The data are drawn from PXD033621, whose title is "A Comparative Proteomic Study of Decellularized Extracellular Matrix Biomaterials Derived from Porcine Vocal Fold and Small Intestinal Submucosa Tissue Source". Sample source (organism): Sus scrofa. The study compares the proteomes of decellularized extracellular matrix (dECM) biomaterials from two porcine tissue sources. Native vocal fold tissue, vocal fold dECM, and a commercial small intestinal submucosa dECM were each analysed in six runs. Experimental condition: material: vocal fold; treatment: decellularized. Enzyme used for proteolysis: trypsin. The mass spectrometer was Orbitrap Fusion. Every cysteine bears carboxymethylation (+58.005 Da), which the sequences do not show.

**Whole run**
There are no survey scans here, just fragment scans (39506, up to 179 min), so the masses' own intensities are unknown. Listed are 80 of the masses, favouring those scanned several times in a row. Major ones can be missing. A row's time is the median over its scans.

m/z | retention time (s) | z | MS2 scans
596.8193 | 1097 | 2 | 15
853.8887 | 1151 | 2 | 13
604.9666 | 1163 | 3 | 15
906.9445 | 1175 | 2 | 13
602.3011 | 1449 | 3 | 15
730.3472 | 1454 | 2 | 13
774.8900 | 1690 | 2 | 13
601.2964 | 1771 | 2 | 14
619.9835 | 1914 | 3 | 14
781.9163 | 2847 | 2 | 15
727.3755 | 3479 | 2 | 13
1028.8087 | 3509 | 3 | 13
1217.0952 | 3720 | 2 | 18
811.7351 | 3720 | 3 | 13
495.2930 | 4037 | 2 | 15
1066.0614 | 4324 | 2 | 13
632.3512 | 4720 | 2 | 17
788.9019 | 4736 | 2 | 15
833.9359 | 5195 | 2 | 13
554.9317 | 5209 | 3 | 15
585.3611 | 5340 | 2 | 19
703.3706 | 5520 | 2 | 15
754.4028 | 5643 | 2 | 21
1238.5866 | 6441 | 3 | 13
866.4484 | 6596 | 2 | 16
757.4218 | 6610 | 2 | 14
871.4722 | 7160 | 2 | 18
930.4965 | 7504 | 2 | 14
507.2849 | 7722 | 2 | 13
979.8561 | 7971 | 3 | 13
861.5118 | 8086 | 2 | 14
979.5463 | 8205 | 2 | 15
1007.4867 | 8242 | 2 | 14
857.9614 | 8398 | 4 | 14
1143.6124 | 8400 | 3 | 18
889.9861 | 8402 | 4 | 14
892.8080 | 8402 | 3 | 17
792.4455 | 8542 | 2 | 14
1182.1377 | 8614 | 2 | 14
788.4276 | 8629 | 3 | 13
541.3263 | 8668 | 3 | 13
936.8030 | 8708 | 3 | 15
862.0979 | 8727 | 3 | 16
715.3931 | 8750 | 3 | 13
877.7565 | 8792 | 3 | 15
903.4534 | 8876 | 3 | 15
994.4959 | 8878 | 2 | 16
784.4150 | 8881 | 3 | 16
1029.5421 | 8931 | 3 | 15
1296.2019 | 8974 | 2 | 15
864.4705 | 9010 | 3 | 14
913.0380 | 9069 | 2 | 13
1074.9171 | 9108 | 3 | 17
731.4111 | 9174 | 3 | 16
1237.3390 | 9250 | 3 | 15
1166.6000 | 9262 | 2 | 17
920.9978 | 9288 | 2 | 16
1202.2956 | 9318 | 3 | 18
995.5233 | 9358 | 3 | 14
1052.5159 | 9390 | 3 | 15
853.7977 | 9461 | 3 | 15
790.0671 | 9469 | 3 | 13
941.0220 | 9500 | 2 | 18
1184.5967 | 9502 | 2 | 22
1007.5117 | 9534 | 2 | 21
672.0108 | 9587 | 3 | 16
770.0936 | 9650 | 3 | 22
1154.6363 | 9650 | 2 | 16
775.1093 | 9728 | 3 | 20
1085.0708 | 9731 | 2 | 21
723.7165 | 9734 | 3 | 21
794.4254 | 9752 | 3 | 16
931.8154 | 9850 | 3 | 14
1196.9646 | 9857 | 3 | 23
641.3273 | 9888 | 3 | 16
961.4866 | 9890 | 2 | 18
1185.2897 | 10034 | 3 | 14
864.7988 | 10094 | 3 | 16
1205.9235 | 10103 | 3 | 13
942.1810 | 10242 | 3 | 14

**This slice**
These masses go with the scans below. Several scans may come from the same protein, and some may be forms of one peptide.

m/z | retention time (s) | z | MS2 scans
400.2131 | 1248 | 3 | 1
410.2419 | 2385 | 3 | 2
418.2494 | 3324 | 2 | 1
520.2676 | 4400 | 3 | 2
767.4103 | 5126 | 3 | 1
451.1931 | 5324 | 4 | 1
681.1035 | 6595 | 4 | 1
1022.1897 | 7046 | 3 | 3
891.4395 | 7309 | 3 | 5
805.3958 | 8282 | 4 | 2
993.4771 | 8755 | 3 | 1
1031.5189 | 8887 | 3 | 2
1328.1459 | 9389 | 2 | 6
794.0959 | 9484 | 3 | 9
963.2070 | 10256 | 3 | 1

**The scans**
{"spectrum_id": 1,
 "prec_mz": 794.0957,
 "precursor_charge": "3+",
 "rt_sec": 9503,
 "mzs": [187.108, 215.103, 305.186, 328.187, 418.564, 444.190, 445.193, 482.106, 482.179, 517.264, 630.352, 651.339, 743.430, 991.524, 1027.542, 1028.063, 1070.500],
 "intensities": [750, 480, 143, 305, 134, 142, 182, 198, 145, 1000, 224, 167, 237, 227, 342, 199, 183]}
Annotation:
m/z 305.19: y3 +SAK
m/z 517.26: y5 +PD
m/z 630.35: y6 +I
m/z 743.43: y7 +L
m/z 991.52: y18^2+
m/z 215.10: b2 +DV
m/z 328.19: b3 +L
m/z 187.11: a2
Suggested sequence: DVLATNGVIHFIDELLIPDSAK
How sure: probable, 90%

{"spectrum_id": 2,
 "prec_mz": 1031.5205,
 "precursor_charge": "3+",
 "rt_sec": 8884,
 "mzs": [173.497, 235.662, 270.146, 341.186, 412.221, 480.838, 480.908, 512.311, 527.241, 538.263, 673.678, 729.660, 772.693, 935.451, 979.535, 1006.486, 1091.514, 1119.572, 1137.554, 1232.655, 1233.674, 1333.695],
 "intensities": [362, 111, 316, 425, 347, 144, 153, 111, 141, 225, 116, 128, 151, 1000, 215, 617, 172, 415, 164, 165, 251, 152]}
Annotation:
m/z 935.45: y8
m/z 1006.49: y9 +A
m/z 1119.57: y10 +L
m/z 1232.66: y11 +L
m/z 1333.70: y12 +T
m/z 270.15: b3 +[+27.9949]-AAV
m/z 341.19: b4 +A
m/z 412.22: b5 +A
m/z 538.26: b7-H2O
Suggested sequence: [+27.9949]-AAVAASGLNTLLEGDGQYTLLAPTNEAFEK
How sure: possible, 40%

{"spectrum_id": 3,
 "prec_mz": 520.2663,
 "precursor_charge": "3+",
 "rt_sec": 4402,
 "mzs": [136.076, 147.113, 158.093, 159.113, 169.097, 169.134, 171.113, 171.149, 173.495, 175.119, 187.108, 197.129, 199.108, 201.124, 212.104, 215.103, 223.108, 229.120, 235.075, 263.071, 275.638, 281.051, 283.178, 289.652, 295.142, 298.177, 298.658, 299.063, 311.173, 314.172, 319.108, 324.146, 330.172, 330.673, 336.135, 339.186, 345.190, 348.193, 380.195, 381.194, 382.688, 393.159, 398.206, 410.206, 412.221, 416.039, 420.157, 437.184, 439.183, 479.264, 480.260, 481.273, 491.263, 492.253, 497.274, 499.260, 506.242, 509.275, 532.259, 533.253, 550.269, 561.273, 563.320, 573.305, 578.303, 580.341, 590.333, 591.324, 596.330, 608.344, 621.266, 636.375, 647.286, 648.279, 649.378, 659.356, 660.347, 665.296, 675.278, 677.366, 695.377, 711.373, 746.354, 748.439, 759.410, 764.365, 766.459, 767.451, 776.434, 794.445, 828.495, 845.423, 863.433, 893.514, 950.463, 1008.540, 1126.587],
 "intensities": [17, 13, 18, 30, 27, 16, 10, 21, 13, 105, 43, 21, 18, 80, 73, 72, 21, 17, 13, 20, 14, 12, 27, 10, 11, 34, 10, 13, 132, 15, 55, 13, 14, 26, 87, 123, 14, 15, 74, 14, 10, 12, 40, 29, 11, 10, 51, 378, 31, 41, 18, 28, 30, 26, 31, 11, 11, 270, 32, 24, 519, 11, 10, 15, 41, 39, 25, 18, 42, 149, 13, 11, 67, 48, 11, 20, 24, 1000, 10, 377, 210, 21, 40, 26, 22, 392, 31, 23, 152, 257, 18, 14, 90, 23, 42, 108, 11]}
Annotation:
m/z 175.12: y1 +R
m/z 336.14: y2 +C
m/z 437.18: y3 +T
m/z 550.27: y4 +L
m/z 275.64: y4^2+
m/z 665.30: y5 +D
m/z 764.37: y6 +V
m/z 382.69: y6^2+
m/z 863.43: y7 +V
m/z 950.46: y8 +S
m/z 197.13: b2 +VP
m/z 298.18: b3 +T
m/z 509.28: b5 +PN
m/z 608.34: b6 +V
m/z 695.38: b7 +S
m/z 794.45: b8 +V
m/z 893.51: b9 +V
m/z 1008.54: b10 +D
m/z 158.09: y1-NH3
m/z 319.11: y2-NH3
m/z 420.16: y3-NH3
m/z 532.26: y4-H2O
m/z 647.29: y5-H2O
m/z 324.15: y5-H2O^2+
m/z 746.35: y6-H2O
m/z 845.42: y7-H2O
m/z 491.26: b5-H2O
m/z 492.25: b5-NH3
m/z 590.33: b6-H2O
m/z 677.37: b7-H2O
m/z 776.43: b8-H2O
m/z 169.13: a2
m/z 159.11: int VS-CO
m/z 169.10: int VS-H2O
m/z 171.11: int PT-CO
m/z 187.11: int VS
m/z 199.11: int PT
m/z 201.12: int DL-CO
m/z 212.10: int PN
m/z 215.10: int VD
m/z 229.12: int DL
m/z 235.08: int TC-CO
m/z 263.07: int TC
m/z 311.17: int PNV
m/z 314.17: int VVD
m/z 398.21: int PNVS
m/z 410.21: int PTPN
m/z 412.22: int TPNV
m/z 497.27: int PNVSV
Suggested sequence: VPTPNVSVVDLTCR at M+1
How sure: probable, 90%

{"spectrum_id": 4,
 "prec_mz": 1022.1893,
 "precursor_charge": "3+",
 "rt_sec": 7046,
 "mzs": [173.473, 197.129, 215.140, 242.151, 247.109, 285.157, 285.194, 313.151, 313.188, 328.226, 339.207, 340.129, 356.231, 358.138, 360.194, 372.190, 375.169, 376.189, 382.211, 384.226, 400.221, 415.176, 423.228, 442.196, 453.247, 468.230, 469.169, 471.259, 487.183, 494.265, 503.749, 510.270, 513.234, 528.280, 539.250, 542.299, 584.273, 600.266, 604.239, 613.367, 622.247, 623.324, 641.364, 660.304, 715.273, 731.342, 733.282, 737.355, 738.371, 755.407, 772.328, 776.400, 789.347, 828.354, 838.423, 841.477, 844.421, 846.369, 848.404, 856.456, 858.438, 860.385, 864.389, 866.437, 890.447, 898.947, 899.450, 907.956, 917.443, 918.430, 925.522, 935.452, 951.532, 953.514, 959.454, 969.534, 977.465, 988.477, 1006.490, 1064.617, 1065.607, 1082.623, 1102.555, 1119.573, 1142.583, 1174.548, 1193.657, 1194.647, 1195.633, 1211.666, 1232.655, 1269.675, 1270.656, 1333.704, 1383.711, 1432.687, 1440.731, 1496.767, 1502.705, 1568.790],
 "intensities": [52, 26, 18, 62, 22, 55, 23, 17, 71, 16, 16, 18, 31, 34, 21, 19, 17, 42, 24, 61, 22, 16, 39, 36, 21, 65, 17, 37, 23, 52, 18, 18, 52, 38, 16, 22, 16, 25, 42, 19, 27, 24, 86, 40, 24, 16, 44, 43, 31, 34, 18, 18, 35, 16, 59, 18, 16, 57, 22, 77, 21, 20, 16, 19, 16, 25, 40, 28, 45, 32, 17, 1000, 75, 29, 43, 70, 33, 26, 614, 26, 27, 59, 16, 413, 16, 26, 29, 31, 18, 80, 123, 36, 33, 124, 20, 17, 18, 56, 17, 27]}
Annotation:
m/z 423.23: y3 +FEK
m/z 494.27: y4 +A
m/z 737.36: y6 +NE
m/z 935.45: y8 +PT
m/z 468.23: y8^2+
m/z 1006.49: y9 +A
m/z 503.75: y9^2+
m/z 1119.57: y10 +L
m/z 1232.66: y11 +L
m/z 1333.70: y12 +T
m/z 1496.77: y13 +Y
m/z 898.95: y16^2+ +DGQ
m/z 242.15: b3 +AAV
m/z 313.19: b4 +A
m/z 384.23: b5 +A
m/z 471.26: b6 +S
m/z 528.28: b7 +G
m/z 641.36: b8 +L
m/z 755.41: b9 +N
m/z 856.46: b10 +T
m/z 969.53: b11 +L
m/z 1082.62: b12 +L
m/z 1211.67: b13 +E
m/z 1383.71: b15 +GD
m/z 1440.73: b16 +G
m/z 1568.79: b17 +Q
m/z 917.44: y8-H2O
m/z 918.43: y8-NH3
m/z 988.48: y9-H2O
m/z 1102.56: y10-NH3
m/z 453.25: b6-H2O
m/z 510.27: b7-H2O
m/z 951.53: b11-H2O
m/z 1064.62: b12-H2O
m/z 1065.61: b12-NH3
m/z 1193.66: b13-H2O
m/z 1194.65: b13-NH3
m/z 285.19: a4
m/z 356.23: a5
m/z 613.37: a8
m/z 197.13: int TL-H2O
m/z 215.14: int TL
m/z 285.16: int GLN
m/z 313.15: int PTN
m/z 328.23: int TLL
m/z 358.14: int GDGQ
m/z 372.19: int SGLN
m/z 442.20: int PTNE
m/z 513.23: int PTNEA
m/z 660.30: int PTNEAF
m/z 899.45: y16^2+ M+1
Suggested sequence: AAVAASGLNTLLEGDGQYTLLAPTNEAFEK
How sure: confident, 99%

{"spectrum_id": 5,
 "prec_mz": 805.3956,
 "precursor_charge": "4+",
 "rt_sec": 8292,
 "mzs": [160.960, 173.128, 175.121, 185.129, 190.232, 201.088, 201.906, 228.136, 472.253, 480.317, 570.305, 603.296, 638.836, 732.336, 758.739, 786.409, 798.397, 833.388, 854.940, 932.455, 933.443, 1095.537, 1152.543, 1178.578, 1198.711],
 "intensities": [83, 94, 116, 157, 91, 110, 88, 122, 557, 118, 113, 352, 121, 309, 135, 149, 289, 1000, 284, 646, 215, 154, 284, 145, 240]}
Annotation:
m/z 175.12: y1 +R
m/z 472.25: y4 +PAE
m/z 603.30: y5 +M
m/z 732.34: y6 +E
m/z 833.39: y7 +T
m/z 932.46: y8 +V
m/z 1152.54: y10 +GY
m/z 185.13: b2 +LA
m/z 786.41: b9
m/z 798.40: b16^2+
m/z 854.94: b17^2+ +I
m/z 933.44: y17-NH3^2+
m/z 201.09: int EA
m/z 228.14: int LGG
Suggested sequence: LAASEAATAITHQAMQILGGMGYVTEMPAER
How sure: probable, 90%

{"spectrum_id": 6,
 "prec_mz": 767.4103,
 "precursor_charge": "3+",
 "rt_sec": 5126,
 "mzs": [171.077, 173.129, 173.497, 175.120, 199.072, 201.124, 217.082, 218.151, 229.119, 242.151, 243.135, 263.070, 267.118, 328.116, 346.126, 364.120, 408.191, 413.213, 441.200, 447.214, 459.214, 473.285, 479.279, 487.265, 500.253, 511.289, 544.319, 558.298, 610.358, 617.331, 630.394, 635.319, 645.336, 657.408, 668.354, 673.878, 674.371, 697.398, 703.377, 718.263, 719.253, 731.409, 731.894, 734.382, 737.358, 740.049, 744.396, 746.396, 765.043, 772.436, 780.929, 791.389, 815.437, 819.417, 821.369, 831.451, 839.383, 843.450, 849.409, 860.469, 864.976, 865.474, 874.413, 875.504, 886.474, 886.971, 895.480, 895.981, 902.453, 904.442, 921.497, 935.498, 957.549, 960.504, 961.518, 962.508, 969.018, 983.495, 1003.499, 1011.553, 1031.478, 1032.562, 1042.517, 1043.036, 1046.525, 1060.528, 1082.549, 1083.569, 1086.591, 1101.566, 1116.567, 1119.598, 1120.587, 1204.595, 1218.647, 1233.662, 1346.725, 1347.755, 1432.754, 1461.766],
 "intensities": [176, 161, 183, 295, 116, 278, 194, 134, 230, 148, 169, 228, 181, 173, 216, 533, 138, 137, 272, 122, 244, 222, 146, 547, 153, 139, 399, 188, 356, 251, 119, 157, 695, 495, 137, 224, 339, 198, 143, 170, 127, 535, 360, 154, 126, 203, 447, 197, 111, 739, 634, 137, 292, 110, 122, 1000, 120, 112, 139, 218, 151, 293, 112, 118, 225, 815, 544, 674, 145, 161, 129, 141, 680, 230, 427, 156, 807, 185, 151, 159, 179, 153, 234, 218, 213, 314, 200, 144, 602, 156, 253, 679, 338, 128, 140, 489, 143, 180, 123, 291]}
Annotation:
m/z 218.15: y2 +AK
m/z 630.39: y6
m/z 860.47: y8 +ET
m/z 961.52: y9 +T
m/z 1032.56: y10 +A
m/z 1119.60: y11 +S
m/z 1218.65: y12 +V
m/z 1432.75: y14 +DV
m/z 780.93: y15^2+ +K
m/z 864.98: y17^2+ +PA
m/z 921.50: y18^2+ +I
m/z 217.08: b2 +ES
m/z 346.13: b3 +E
m/z 459.21: b4 +L
m/z 983.50: b9
m/z 201.12: y2-NH3
m/z 843.45: y8-NH3
m/z 1101.57: y11-H2O
m/z 199.07: b2-H2O
m/z 328.12: b3-H2O
m/z 441.20: b4-H2O
m/z 865.47: y17^2+ M+1
Suggested sequence: ESELIPAKDVVSATETEVALAK
How sure: confident, 99%

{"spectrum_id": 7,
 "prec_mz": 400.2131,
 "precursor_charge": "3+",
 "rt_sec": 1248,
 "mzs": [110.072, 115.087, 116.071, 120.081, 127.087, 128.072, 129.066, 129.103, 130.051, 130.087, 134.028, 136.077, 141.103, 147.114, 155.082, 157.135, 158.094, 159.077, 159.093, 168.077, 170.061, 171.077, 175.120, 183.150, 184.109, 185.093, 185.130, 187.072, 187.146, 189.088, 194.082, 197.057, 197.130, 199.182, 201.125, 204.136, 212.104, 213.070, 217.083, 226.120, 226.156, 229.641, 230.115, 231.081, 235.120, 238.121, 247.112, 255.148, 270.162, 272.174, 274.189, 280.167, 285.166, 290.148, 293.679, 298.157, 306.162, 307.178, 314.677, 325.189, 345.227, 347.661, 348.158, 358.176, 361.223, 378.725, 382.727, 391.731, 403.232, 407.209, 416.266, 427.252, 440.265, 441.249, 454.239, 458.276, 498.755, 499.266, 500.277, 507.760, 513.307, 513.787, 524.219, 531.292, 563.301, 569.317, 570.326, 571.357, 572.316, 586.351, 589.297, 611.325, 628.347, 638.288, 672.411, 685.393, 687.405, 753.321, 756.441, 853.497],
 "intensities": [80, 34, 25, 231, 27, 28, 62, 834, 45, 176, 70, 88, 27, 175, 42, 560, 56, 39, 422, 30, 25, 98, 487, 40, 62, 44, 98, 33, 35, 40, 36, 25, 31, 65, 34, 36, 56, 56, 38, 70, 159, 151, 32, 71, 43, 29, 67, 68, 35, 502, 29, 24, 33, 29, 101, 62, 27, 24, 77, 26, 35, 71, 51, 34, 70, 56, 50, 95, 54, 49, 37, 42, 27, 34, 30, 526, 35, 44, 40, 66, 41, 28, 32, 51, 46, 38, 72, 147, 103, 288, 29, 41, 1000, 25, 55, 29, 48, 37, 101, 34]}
Annotation:
m/z 175.12: y1 +R
m/z 290.15: y2 +D
m/z 403.23: y3 +I
m/z 531.29: y4 +Q
m/z 628.35: y5 +P
m/z 314.68: y5^2+
m/z 756.44: y6 +K
m/z 378.73: y6^2+
m/z 853.50: y7 +P
m/z 427.25: y7^2+
m/z 507.76: y8^2+ +C
m/z 185.13: b2 +AL
m/z 158.09: y1-NH3
m/z 611.33: y5-NH3
m/z 306.16: y5-NH3^2+
m/z 498.76: y8-H2O^2+
m/z 157.14: a2
Suggested sequence: ALCPKPQIDR
How sure: confident, 99%

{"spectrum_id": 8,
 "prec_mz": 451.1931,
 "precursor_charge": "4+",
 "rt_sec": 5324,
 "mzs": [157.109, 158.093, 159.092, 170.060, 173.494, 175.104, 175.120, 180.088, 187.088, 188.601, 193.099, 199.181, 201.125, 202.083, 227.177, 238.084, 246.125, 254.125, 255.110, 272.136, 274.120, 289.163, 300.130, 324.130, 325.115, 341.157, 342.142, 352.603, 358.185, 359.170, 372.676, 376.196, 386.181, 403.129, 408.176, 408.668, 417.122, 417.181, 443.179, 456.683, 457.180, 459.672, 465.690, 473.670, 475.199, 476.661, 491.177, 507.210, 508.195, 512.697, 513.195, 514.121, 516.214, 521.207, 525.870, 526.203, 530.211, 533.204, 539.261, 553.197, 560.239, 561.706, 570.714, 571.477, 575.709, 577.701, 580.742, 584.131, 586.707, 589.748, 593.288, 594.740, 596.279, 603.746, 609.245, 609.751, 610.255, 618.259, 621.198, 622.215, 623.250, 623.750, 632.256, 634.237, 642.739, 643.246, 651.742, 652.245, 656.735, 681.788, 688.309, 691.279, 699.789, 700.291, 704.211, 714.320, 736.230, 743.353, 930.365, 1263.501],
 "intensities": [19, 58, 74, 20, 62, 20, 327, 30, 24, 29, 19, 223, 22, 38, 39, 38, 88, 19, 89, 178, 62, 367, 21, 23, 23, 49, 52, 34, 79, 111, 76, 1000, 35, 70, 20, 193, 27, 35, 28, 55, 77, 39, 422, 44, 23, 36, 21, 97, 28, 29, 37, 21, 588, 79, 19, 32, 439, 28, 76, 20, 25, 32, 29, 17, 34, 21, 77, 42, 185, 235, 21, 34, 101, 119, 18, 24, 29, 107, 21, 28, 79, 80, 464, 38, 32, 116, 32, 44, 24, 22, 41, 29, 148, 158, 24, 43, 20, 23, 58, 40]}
Annotation:
m/z 175.12: y1 +R
m/z 289.16: y2 +N
m/z 376.20: y3 +S
m/z 188.60: y3^2+
m/z 539.26: y4 +Y
m/z 596.28: y5 +G
m/z 743.35: y6 +F
m/z 651.74: y10^2+
m/z 227.18: b2 +LI
m/z 930.37: b7
m/z 1263.50: b10 +EFG
m/z 157.11: y1-H2O
m/z 158.09: y1-NH3
m/z 272.14: y2-NH3
m/z 358.19: y3-H2O
m/z 359.17: y3-NH3
m/z 180.09: y3-NH3^2+
m/z 642.74: y10-H2O^2+
m/z 199.18: a2
m/z 159.09: imm(W)
m/z 652.25: y10^2+ M+1
Suggested sequence: LISWYDNEFGYSNR plus a calcium ion in place of two protons (+37.947 Da), site not determined
How sure: probable, 90%

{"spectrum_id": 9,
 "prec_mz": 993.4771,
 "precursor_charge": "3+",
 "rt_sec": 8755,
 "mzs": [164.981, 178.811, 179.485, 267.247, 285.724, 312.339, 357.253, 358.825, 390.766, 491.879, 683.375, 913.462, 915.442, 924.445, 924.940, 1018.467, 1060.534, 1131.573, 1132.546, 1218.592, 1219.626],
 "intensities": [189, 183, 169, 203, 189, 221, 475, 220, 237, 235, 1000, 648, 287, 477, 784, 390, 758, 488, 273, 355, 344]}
Annotation:
m/z 357.25: y3 +PLK
m/z 683.38: y6 +PND
m/z 913.46: y8 +TE
m/z 1060.53: y9 +F
m/z 1218.59: y11 +SA
m/z 924.45: y18^2+
m/z 1018.47: b9
m/z 1131.57: b10 +L
m/z 915.44: y18-H2O^2+
m/z 924.94: y18^2+ M+1
Suggested sequence: DDGLEDLLFLPSGTTDASAFTEPNDPLK
How sure: probable, 90%

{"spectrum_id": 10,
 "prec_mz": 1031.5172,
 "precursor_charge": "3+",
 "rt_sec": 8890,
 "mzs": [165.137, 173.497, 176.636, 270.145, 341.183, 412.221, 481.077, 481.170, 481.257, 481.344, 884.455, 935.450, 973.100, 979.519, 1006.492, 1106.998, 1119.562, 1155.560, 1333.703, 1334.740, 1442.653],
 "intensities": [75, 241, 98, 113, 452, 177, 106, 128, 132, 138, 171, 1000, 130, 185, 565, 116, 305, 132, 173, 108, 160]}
Annotation:
m/z 935.45: y8
m/z 1006.49: y9 +A
m/z 1119.56: y10 +L
m/z 1333.70: y12 +TL
m/z 1155.56: y21^2+
m/z 270.15: b3 +[+27.9949]-AAV
m/z 341.18: b4 +A
m/z 412.22: b5 +A
m/z 884.46: b10
m/z 979.52: b11-H2O
Suggested sequence: [+27.9949]-AAVAASGLNTLLEGDGQYTLLAPTNEAFEK
How sure: possible, 40%

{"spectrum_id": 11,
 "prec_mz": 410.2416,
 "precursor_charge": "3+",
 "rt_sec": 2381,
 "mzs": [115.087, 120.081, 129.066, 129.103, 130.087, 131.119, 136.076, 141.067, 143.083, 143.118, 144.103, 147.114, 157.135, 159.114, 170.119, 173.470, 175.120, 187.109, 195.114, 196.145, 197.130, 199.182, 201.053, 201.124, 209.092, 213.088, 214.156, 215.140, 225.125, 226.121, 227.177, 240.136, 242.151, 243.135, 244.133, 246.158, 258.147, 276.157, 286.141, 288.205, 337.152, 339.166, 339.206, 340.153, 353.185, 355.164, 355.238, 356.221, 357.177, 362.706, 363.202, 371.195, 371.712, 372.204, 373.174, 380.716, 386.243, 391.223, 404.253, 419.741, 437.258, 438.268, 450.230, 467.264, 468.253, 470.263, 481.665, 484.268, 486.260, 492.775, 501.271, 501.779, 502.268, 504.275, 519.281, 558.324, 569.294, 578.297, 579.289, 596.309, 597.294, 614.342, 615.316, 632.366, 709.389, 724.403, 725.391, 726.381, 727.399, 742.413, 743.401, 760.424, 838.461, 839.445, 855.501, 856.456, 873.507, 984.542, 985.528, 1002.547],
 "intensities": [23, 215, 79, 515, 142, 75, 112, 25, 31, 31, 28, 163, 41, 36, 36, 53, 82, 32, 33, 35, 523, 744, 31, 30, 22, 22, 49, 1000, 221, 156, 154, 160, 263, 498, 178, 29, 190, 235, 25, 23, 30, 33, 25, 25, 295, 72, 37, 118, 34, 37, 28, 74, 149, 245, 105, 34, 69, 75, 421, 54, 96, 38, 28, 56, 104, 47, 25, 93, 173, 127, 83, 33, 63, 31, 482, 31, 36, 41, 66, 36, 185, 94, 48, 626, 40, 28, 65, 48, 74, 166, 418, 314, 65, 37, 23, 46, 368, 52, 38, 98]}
Annotation:
m/z 147.11: y1 +K
m/z 276.16: y2 +E
m/z 404.25: y3 +K
m/z 519.28: y4 +D
m/z 632.37: y5 +I
m/z 760.42: y6 +Q
m/z 380.72: y6^2+
m/z 873.51: y7 +L
m/z 437.26: y7^2+
m/z 1002.55: y8 +E
m/z 501.78: y8^2+
m/z 558.32: y9^2+ +L
m/z 227.18: b2 +LL
m/z 356.22: b3 +E
m/z 129.10: y1-H2O
m/z 130.09: y1-NH3
m/z 258.15: y2-H2O
m/z 386.24: y3-H2O
m/z 501.27: y4-H2O
m/z 742.41: y6-H2O
m/z 743.40: y6-NH3
m/z 371.71: y6-H2O^2+
m/z 372.20: y6-NH3^2+
m/z 855.50: y7-H2O
m/z 984.54: y8-H2O
m/z 985.53: y8-NH3
m/z 492.78: y8-H2O^2+
m/z 199.18: a2
m/z 214.16: int LQ-CO
m/z 215.14: int LE-CO
m/z 225.13: int LE-H2O
m/z 242.15: int LQ
m/z 243.14: int LE
m/z 244.13: int DK
m/z 353.19: int ELQ-H2O
m/z 355.16: int DKE-H2O
m/z 355.24: int LQI
m/z 357.18: int QID
m/z 371.20: int ELQ
m/z 373.17: int DKE
m/z 470.26: int LQID
m/z 486.26: int IDKE
Suggested sequence: LLELQIDKEK
How sure: confident, 99%

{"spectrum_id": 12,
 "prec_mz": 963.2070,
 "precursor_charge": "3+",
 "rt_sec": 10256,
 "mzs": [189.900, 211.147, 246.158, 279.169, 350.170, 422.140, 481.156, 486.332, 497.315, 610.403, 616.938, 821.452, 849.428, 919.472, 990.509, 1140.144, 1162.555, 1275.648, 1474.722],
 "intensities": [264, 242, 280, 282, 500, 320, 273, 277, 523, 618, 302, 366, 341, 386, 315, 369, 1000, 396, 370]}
Annotation:
m/z 246.16: y2 +AR
m/z 919.47: y8
m/z 990.51: y9 +A
m/z 1162.56: y11 +GD
m/z 1275.65: y12 +L
m/z 1474.72: y14 +QA
m/z 497.32: b5
m/z 610.40: b6 +L
m/z 211.15: int LP
Suggested sequence: AAQLLLPQLPLAALQALGDAASCQLLAR
How sure: probable, 90%

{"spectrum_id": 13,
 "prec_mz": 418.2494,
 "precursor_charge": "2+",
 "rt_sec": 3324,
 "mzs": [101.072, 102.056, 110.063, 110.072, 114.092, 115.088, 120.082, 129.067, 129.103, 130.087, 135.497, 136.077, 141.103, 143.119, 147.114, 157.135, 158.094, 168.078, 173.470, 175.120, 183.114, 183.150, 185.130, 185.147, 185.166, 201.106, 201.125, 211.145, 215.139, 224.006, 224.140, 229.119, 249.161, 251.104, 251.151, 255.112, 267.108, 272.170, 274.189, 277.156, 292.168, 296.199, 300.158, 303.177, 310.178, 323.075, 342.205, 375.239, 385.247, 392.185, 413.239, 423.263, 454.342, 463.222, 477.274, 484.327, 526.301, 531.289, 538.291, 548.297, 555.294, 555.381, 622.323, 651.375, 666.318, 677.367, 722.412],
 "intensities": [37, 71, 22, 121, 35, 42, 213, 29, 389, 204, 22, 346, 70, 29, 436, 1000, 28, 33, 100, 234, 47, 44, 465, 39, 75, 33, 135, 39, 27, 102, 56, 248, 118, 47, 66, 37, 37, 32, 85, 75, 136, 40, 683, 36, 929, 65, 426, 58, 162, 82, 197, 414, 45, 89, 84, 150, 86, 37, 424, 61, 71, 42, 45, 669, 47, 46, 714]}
Annotation:
m/z 147.11: y1 +K
m/z 310.18: y2 +Y
m/z 423.26: y3 +L
m/z 538.29: y4 +D
m/z 651.38: y5 +L
m/z 722.41: y6 +A
m/z 185.13: b2 +LA
m/z 413.24: b4 +LD
m/z 129.10: y1-H2O
m/z 130.09: y1-NH3
m/z 292.17: y2-H2O
m/z 157.14: a2
m/z 385.25: a4
m/z 201.13: int LD-CO
m/z 229.12: int LD
m/z 249.16: int LY-CO
m/z 277.16: int LY
m/z 300.16: int ALD
m/z 342.21: int LDL
m/z 392.19: int DLY
m/z 136.08: imm(Y)
Suggested sequence: LALDLYK
How sure: confident, 99%

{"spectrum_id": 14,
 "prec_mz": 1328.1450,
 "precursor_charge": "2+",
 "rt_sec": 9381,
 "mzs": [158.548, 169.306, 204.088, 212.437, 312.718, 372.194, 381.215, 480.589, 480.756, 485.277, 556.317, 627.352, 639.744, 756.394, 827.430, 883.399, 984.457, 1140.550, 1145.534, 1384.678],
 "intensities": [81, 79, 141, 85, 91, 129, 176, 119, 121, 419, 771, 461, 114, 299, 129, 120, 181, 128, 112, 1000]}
Annotation:
m/z 381.22: y3 +FSK
m/z 984.46: y9
m/z 1140.55: y11 +GV
m/z 1384.68: y13 +PF
m/z 372.19: b3 +[-17.0265]-QFL
m/z 485.28: b4 +L
m/z 556.32: b5 +A
m/z 627.35: b6 +A
m/z 756.39: b7 +E
m/z 827.43: b8 +A
Suggested sequence: [-17.0265]-QFLLAAEATDDIPFGVTSNSDVFSK
How sure: probable, 90%

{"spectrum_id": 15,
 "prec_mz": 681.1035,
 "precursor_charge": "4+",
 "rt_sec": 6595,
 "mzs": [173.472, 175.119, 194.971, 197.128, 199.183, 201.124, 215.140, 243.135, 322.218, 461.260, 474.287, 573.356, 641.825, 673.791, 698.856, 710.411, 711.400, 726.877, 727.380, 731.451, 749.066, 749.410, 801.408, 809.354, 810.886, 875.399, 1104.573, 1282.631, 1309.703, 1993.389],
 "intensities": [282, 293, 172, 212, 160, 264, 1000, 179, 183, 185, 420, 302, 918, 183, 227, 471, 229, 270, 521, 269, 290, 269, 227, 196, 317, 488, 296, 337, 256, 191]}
Annotation:
m/z 175.12: y1 +R
m/z 474.29: y3 +LW
m/z 573.36: y4 +V
m/z 710.41: y5 +H
m/z 1282.63: y11
m/z 641.83: y11^2+
m/z 726.88: y13^2+ +GI
m/z 749.07: y20^3+
m/z 243.14: b2 +EL
m/z 461.26: y7-H2O^2+
m/z 215.14: a2
Suggested sequence: ELFSPLHALNFGIGGDNTQHVLWR
How sure: probable, 90%

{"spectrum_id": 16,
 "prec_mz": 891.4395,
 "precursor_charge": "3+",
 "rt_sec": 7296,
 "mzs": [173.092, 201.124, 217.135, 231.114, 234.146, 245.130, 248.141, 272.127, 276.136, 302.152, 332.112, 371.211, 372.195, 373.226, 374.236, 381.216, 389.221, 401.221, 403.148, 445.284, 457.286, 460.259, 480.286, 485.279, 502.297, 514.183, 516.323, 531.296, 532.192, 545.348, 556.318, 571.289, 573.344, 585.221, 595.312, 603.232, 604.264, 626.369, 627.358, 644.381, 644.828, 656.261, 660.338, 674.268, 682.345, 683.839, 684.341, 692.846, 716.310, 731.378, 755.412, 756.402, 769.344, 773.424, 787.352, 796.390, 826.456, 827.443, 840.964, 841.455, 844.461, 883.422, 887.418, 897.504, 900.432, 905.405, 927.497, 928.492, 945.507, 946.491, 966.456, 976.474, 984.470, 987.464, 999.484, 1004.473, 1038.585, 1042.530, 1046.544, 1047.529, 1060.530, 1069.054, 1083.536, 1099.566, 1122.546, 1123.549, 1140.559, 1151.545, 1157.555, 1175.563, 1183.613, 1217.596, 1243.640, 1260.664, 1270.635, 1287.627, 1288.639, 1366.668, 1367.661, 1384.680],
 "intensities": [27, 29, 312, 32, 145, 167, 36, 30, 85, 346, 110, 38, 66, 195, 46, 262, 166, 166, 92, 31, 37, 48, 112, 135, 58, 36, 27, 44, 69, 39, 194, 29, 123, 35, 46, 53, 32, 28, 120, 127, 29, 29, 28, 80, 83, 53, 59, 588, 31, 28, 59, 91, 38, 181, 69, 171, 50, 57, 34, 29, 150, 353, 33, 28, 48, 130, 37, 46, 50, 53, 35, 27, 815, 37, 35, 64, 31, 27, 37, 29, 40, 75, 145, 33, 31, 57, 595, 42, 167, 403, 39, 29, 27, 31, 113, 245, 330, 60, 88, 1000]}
Compared with scan 14, this peptide measures about 17.02 Da heavier. Shared peaks include scan 14's y3, y9, y11 and y13. Moved by the same mass: scan 14's b3 to 389.22, b5 to 573.34, b6 to 644.38, b7 to 773.42, b8 to 844.46.
Annotation:
m/z 234.15: y2 +SK
m/z 381.22: y3 +F
m/z 480.29: y4 +V
m/z 595.31: y5 +D
m/z 682.35: y6 +S
m/z 796.39: y7 +N
m/z 883.42: y8 +S
m/z 984.47: y9 +T
m/z 1083.54: y10 +V
m/z 1140.56: y11 +G
m/z 1287.63: y12 +F
m/z 1384.68: y13 +P
m/z 692.85: y13^2+
m/z 276.14: b2 +QF
m/z 389.22: b3 +L
m/z 573.34: b5 +LA
m/z 644.38: b6 +A
m/z 773.42: b7 +E
m/z 844.46: b8 +A
m/z 945.51: b9 +T
m/z 1060.53: b10 +D
m/z 1175.56: b11 +D
m/z 1288.64: b12 +I
m/z 966.46: y9-H2O
m/z 1122.55: y11-H2O
m/z 1366.67: y13-H2O
m/z 1367.66: y13-NH3
m/z 683.84: y13-H2O^2+
m/z 371.21: b3-H2O
m/z 372.20: b3-NH3
m/z 485.28: b4-NH3
m/z 556.32: b5-NH3
m/z 626.37: b6-H2O
m/z 627.36: b6-NH3
m/z 755.41: b7-H2O
m/z 756.40: b7-NH3
m/z 826.46: b8-H2O
m/z 827.44: b8-NH3
m/z 927.50: b9-H2O
m/z 928.49: b9-NH3
m/z 1042.53: b10-H2O
m/z 1157.56: b11-H2O
m/z 1270.64: b12-H2O
m/z 248.14: a2
m/z 545.35: a5
m/z 173.09: int AT
m/z 201.12: int VT
m/z 217.14: int PF-CO
m/z 245.13: int PF
m/z 272.13: int AAE
m/z 302.15: int PFG
m/z 332.11: int TDD
m/z 401.22: int PFGV
m/z 403.15: int ATDD
m/z 445.28: int FLLA
m/z 684.34: y13-H2O^2+ M+1
Suggested sequence: QFLLAAEATDDIPFGVTSNSDVFSK
How sure: confident, 99%

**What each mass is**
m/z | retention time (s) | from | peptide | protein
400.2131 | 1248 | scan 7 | ALCPKPQIDR | APOR
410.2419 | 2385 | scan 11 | LLELQIDKEK | APOR
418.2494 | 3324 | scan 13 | LALDLYK | a variant or close relative of APOR
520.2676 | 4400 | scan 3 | VPTPNVSVVDLTCR at M+1 | GAPDH
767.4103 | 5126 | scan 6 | ESELIPAKDVVSATETEVALAK | Microtubule-associated protein (A0A480TI18)
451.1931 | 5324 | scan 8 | LISWYDNEFGYSNR + a calcium ion in place of two protons (+37.947 Da) (site open) | GAPDH
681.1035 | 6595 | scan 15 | ELFSPLHALNFGIGGDNTQHVLWR | PAFAH1B3
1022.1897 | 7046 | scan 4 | AAVAASGLNTLLEGDGQYTLLAPTNEAFEK | a variant or close relative of TGFBI
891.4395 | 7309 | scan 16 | QFLLAAEATDDIPFGVTSNSDVFSK | Protein disulfide-isomerase (A0A8D0VI39)
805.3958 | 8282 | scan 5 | LAASEAATAITHQAMQILGGMGYVTEMPAER | a variant or close relative of ACADS
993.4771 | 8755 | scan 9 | DDGLEDLLFLPSGTTDASAFTEPNDPLK | Microtubule-associated protein (A0A480TI18)
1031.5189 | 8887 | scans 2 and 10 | [+27.9949]-AAVAASGLNTLLEGDGQYTLLAPTNEAFEK (only a guess) | a variant or close relative of TGFBI, if the peptide is right
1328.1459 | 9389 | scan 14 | [-17.0265]-QFLLAAEATDDIPFGVTSNSDVFSK | Protein disulfide-isomerase (A0A8D0VI39)
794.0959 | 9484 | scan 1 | DVLATNGVIHFIDELLIPDSAK | TGFBI
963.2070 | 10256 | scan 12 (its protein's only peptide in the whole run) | AAQLLLPQLPLAALQALGDAASCQLLAR | 40-kDa huntingtin-associated protein (A0A8D1Z3G4) (rests on one peptide)

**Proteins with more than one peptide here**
- Scans 1 and 4: 2 peptides of Transforming growth factor-beta-induced protein ig-h3 (TGFBI, O11780) or of its close relatives. Scans 2 and 10 may belong here too.
- Scans 3 and 8: 2 peptides of Glyceraldehyde-3-phosphate dehydrogenase (GAPDH, P00355). These scans cover residues 233-246 and 308-321 of its 333 residues.
- Scans 6 and 9: 2 peptides of Microtubule-associated protein (A0A480TI18). These scans cover residues 145-172 and 256-277 of its 2298 residues.
- Scans 7, 11 and 13: 3 peptides of Apolipoprotein R (APOR, Q03472) or of its close relatives.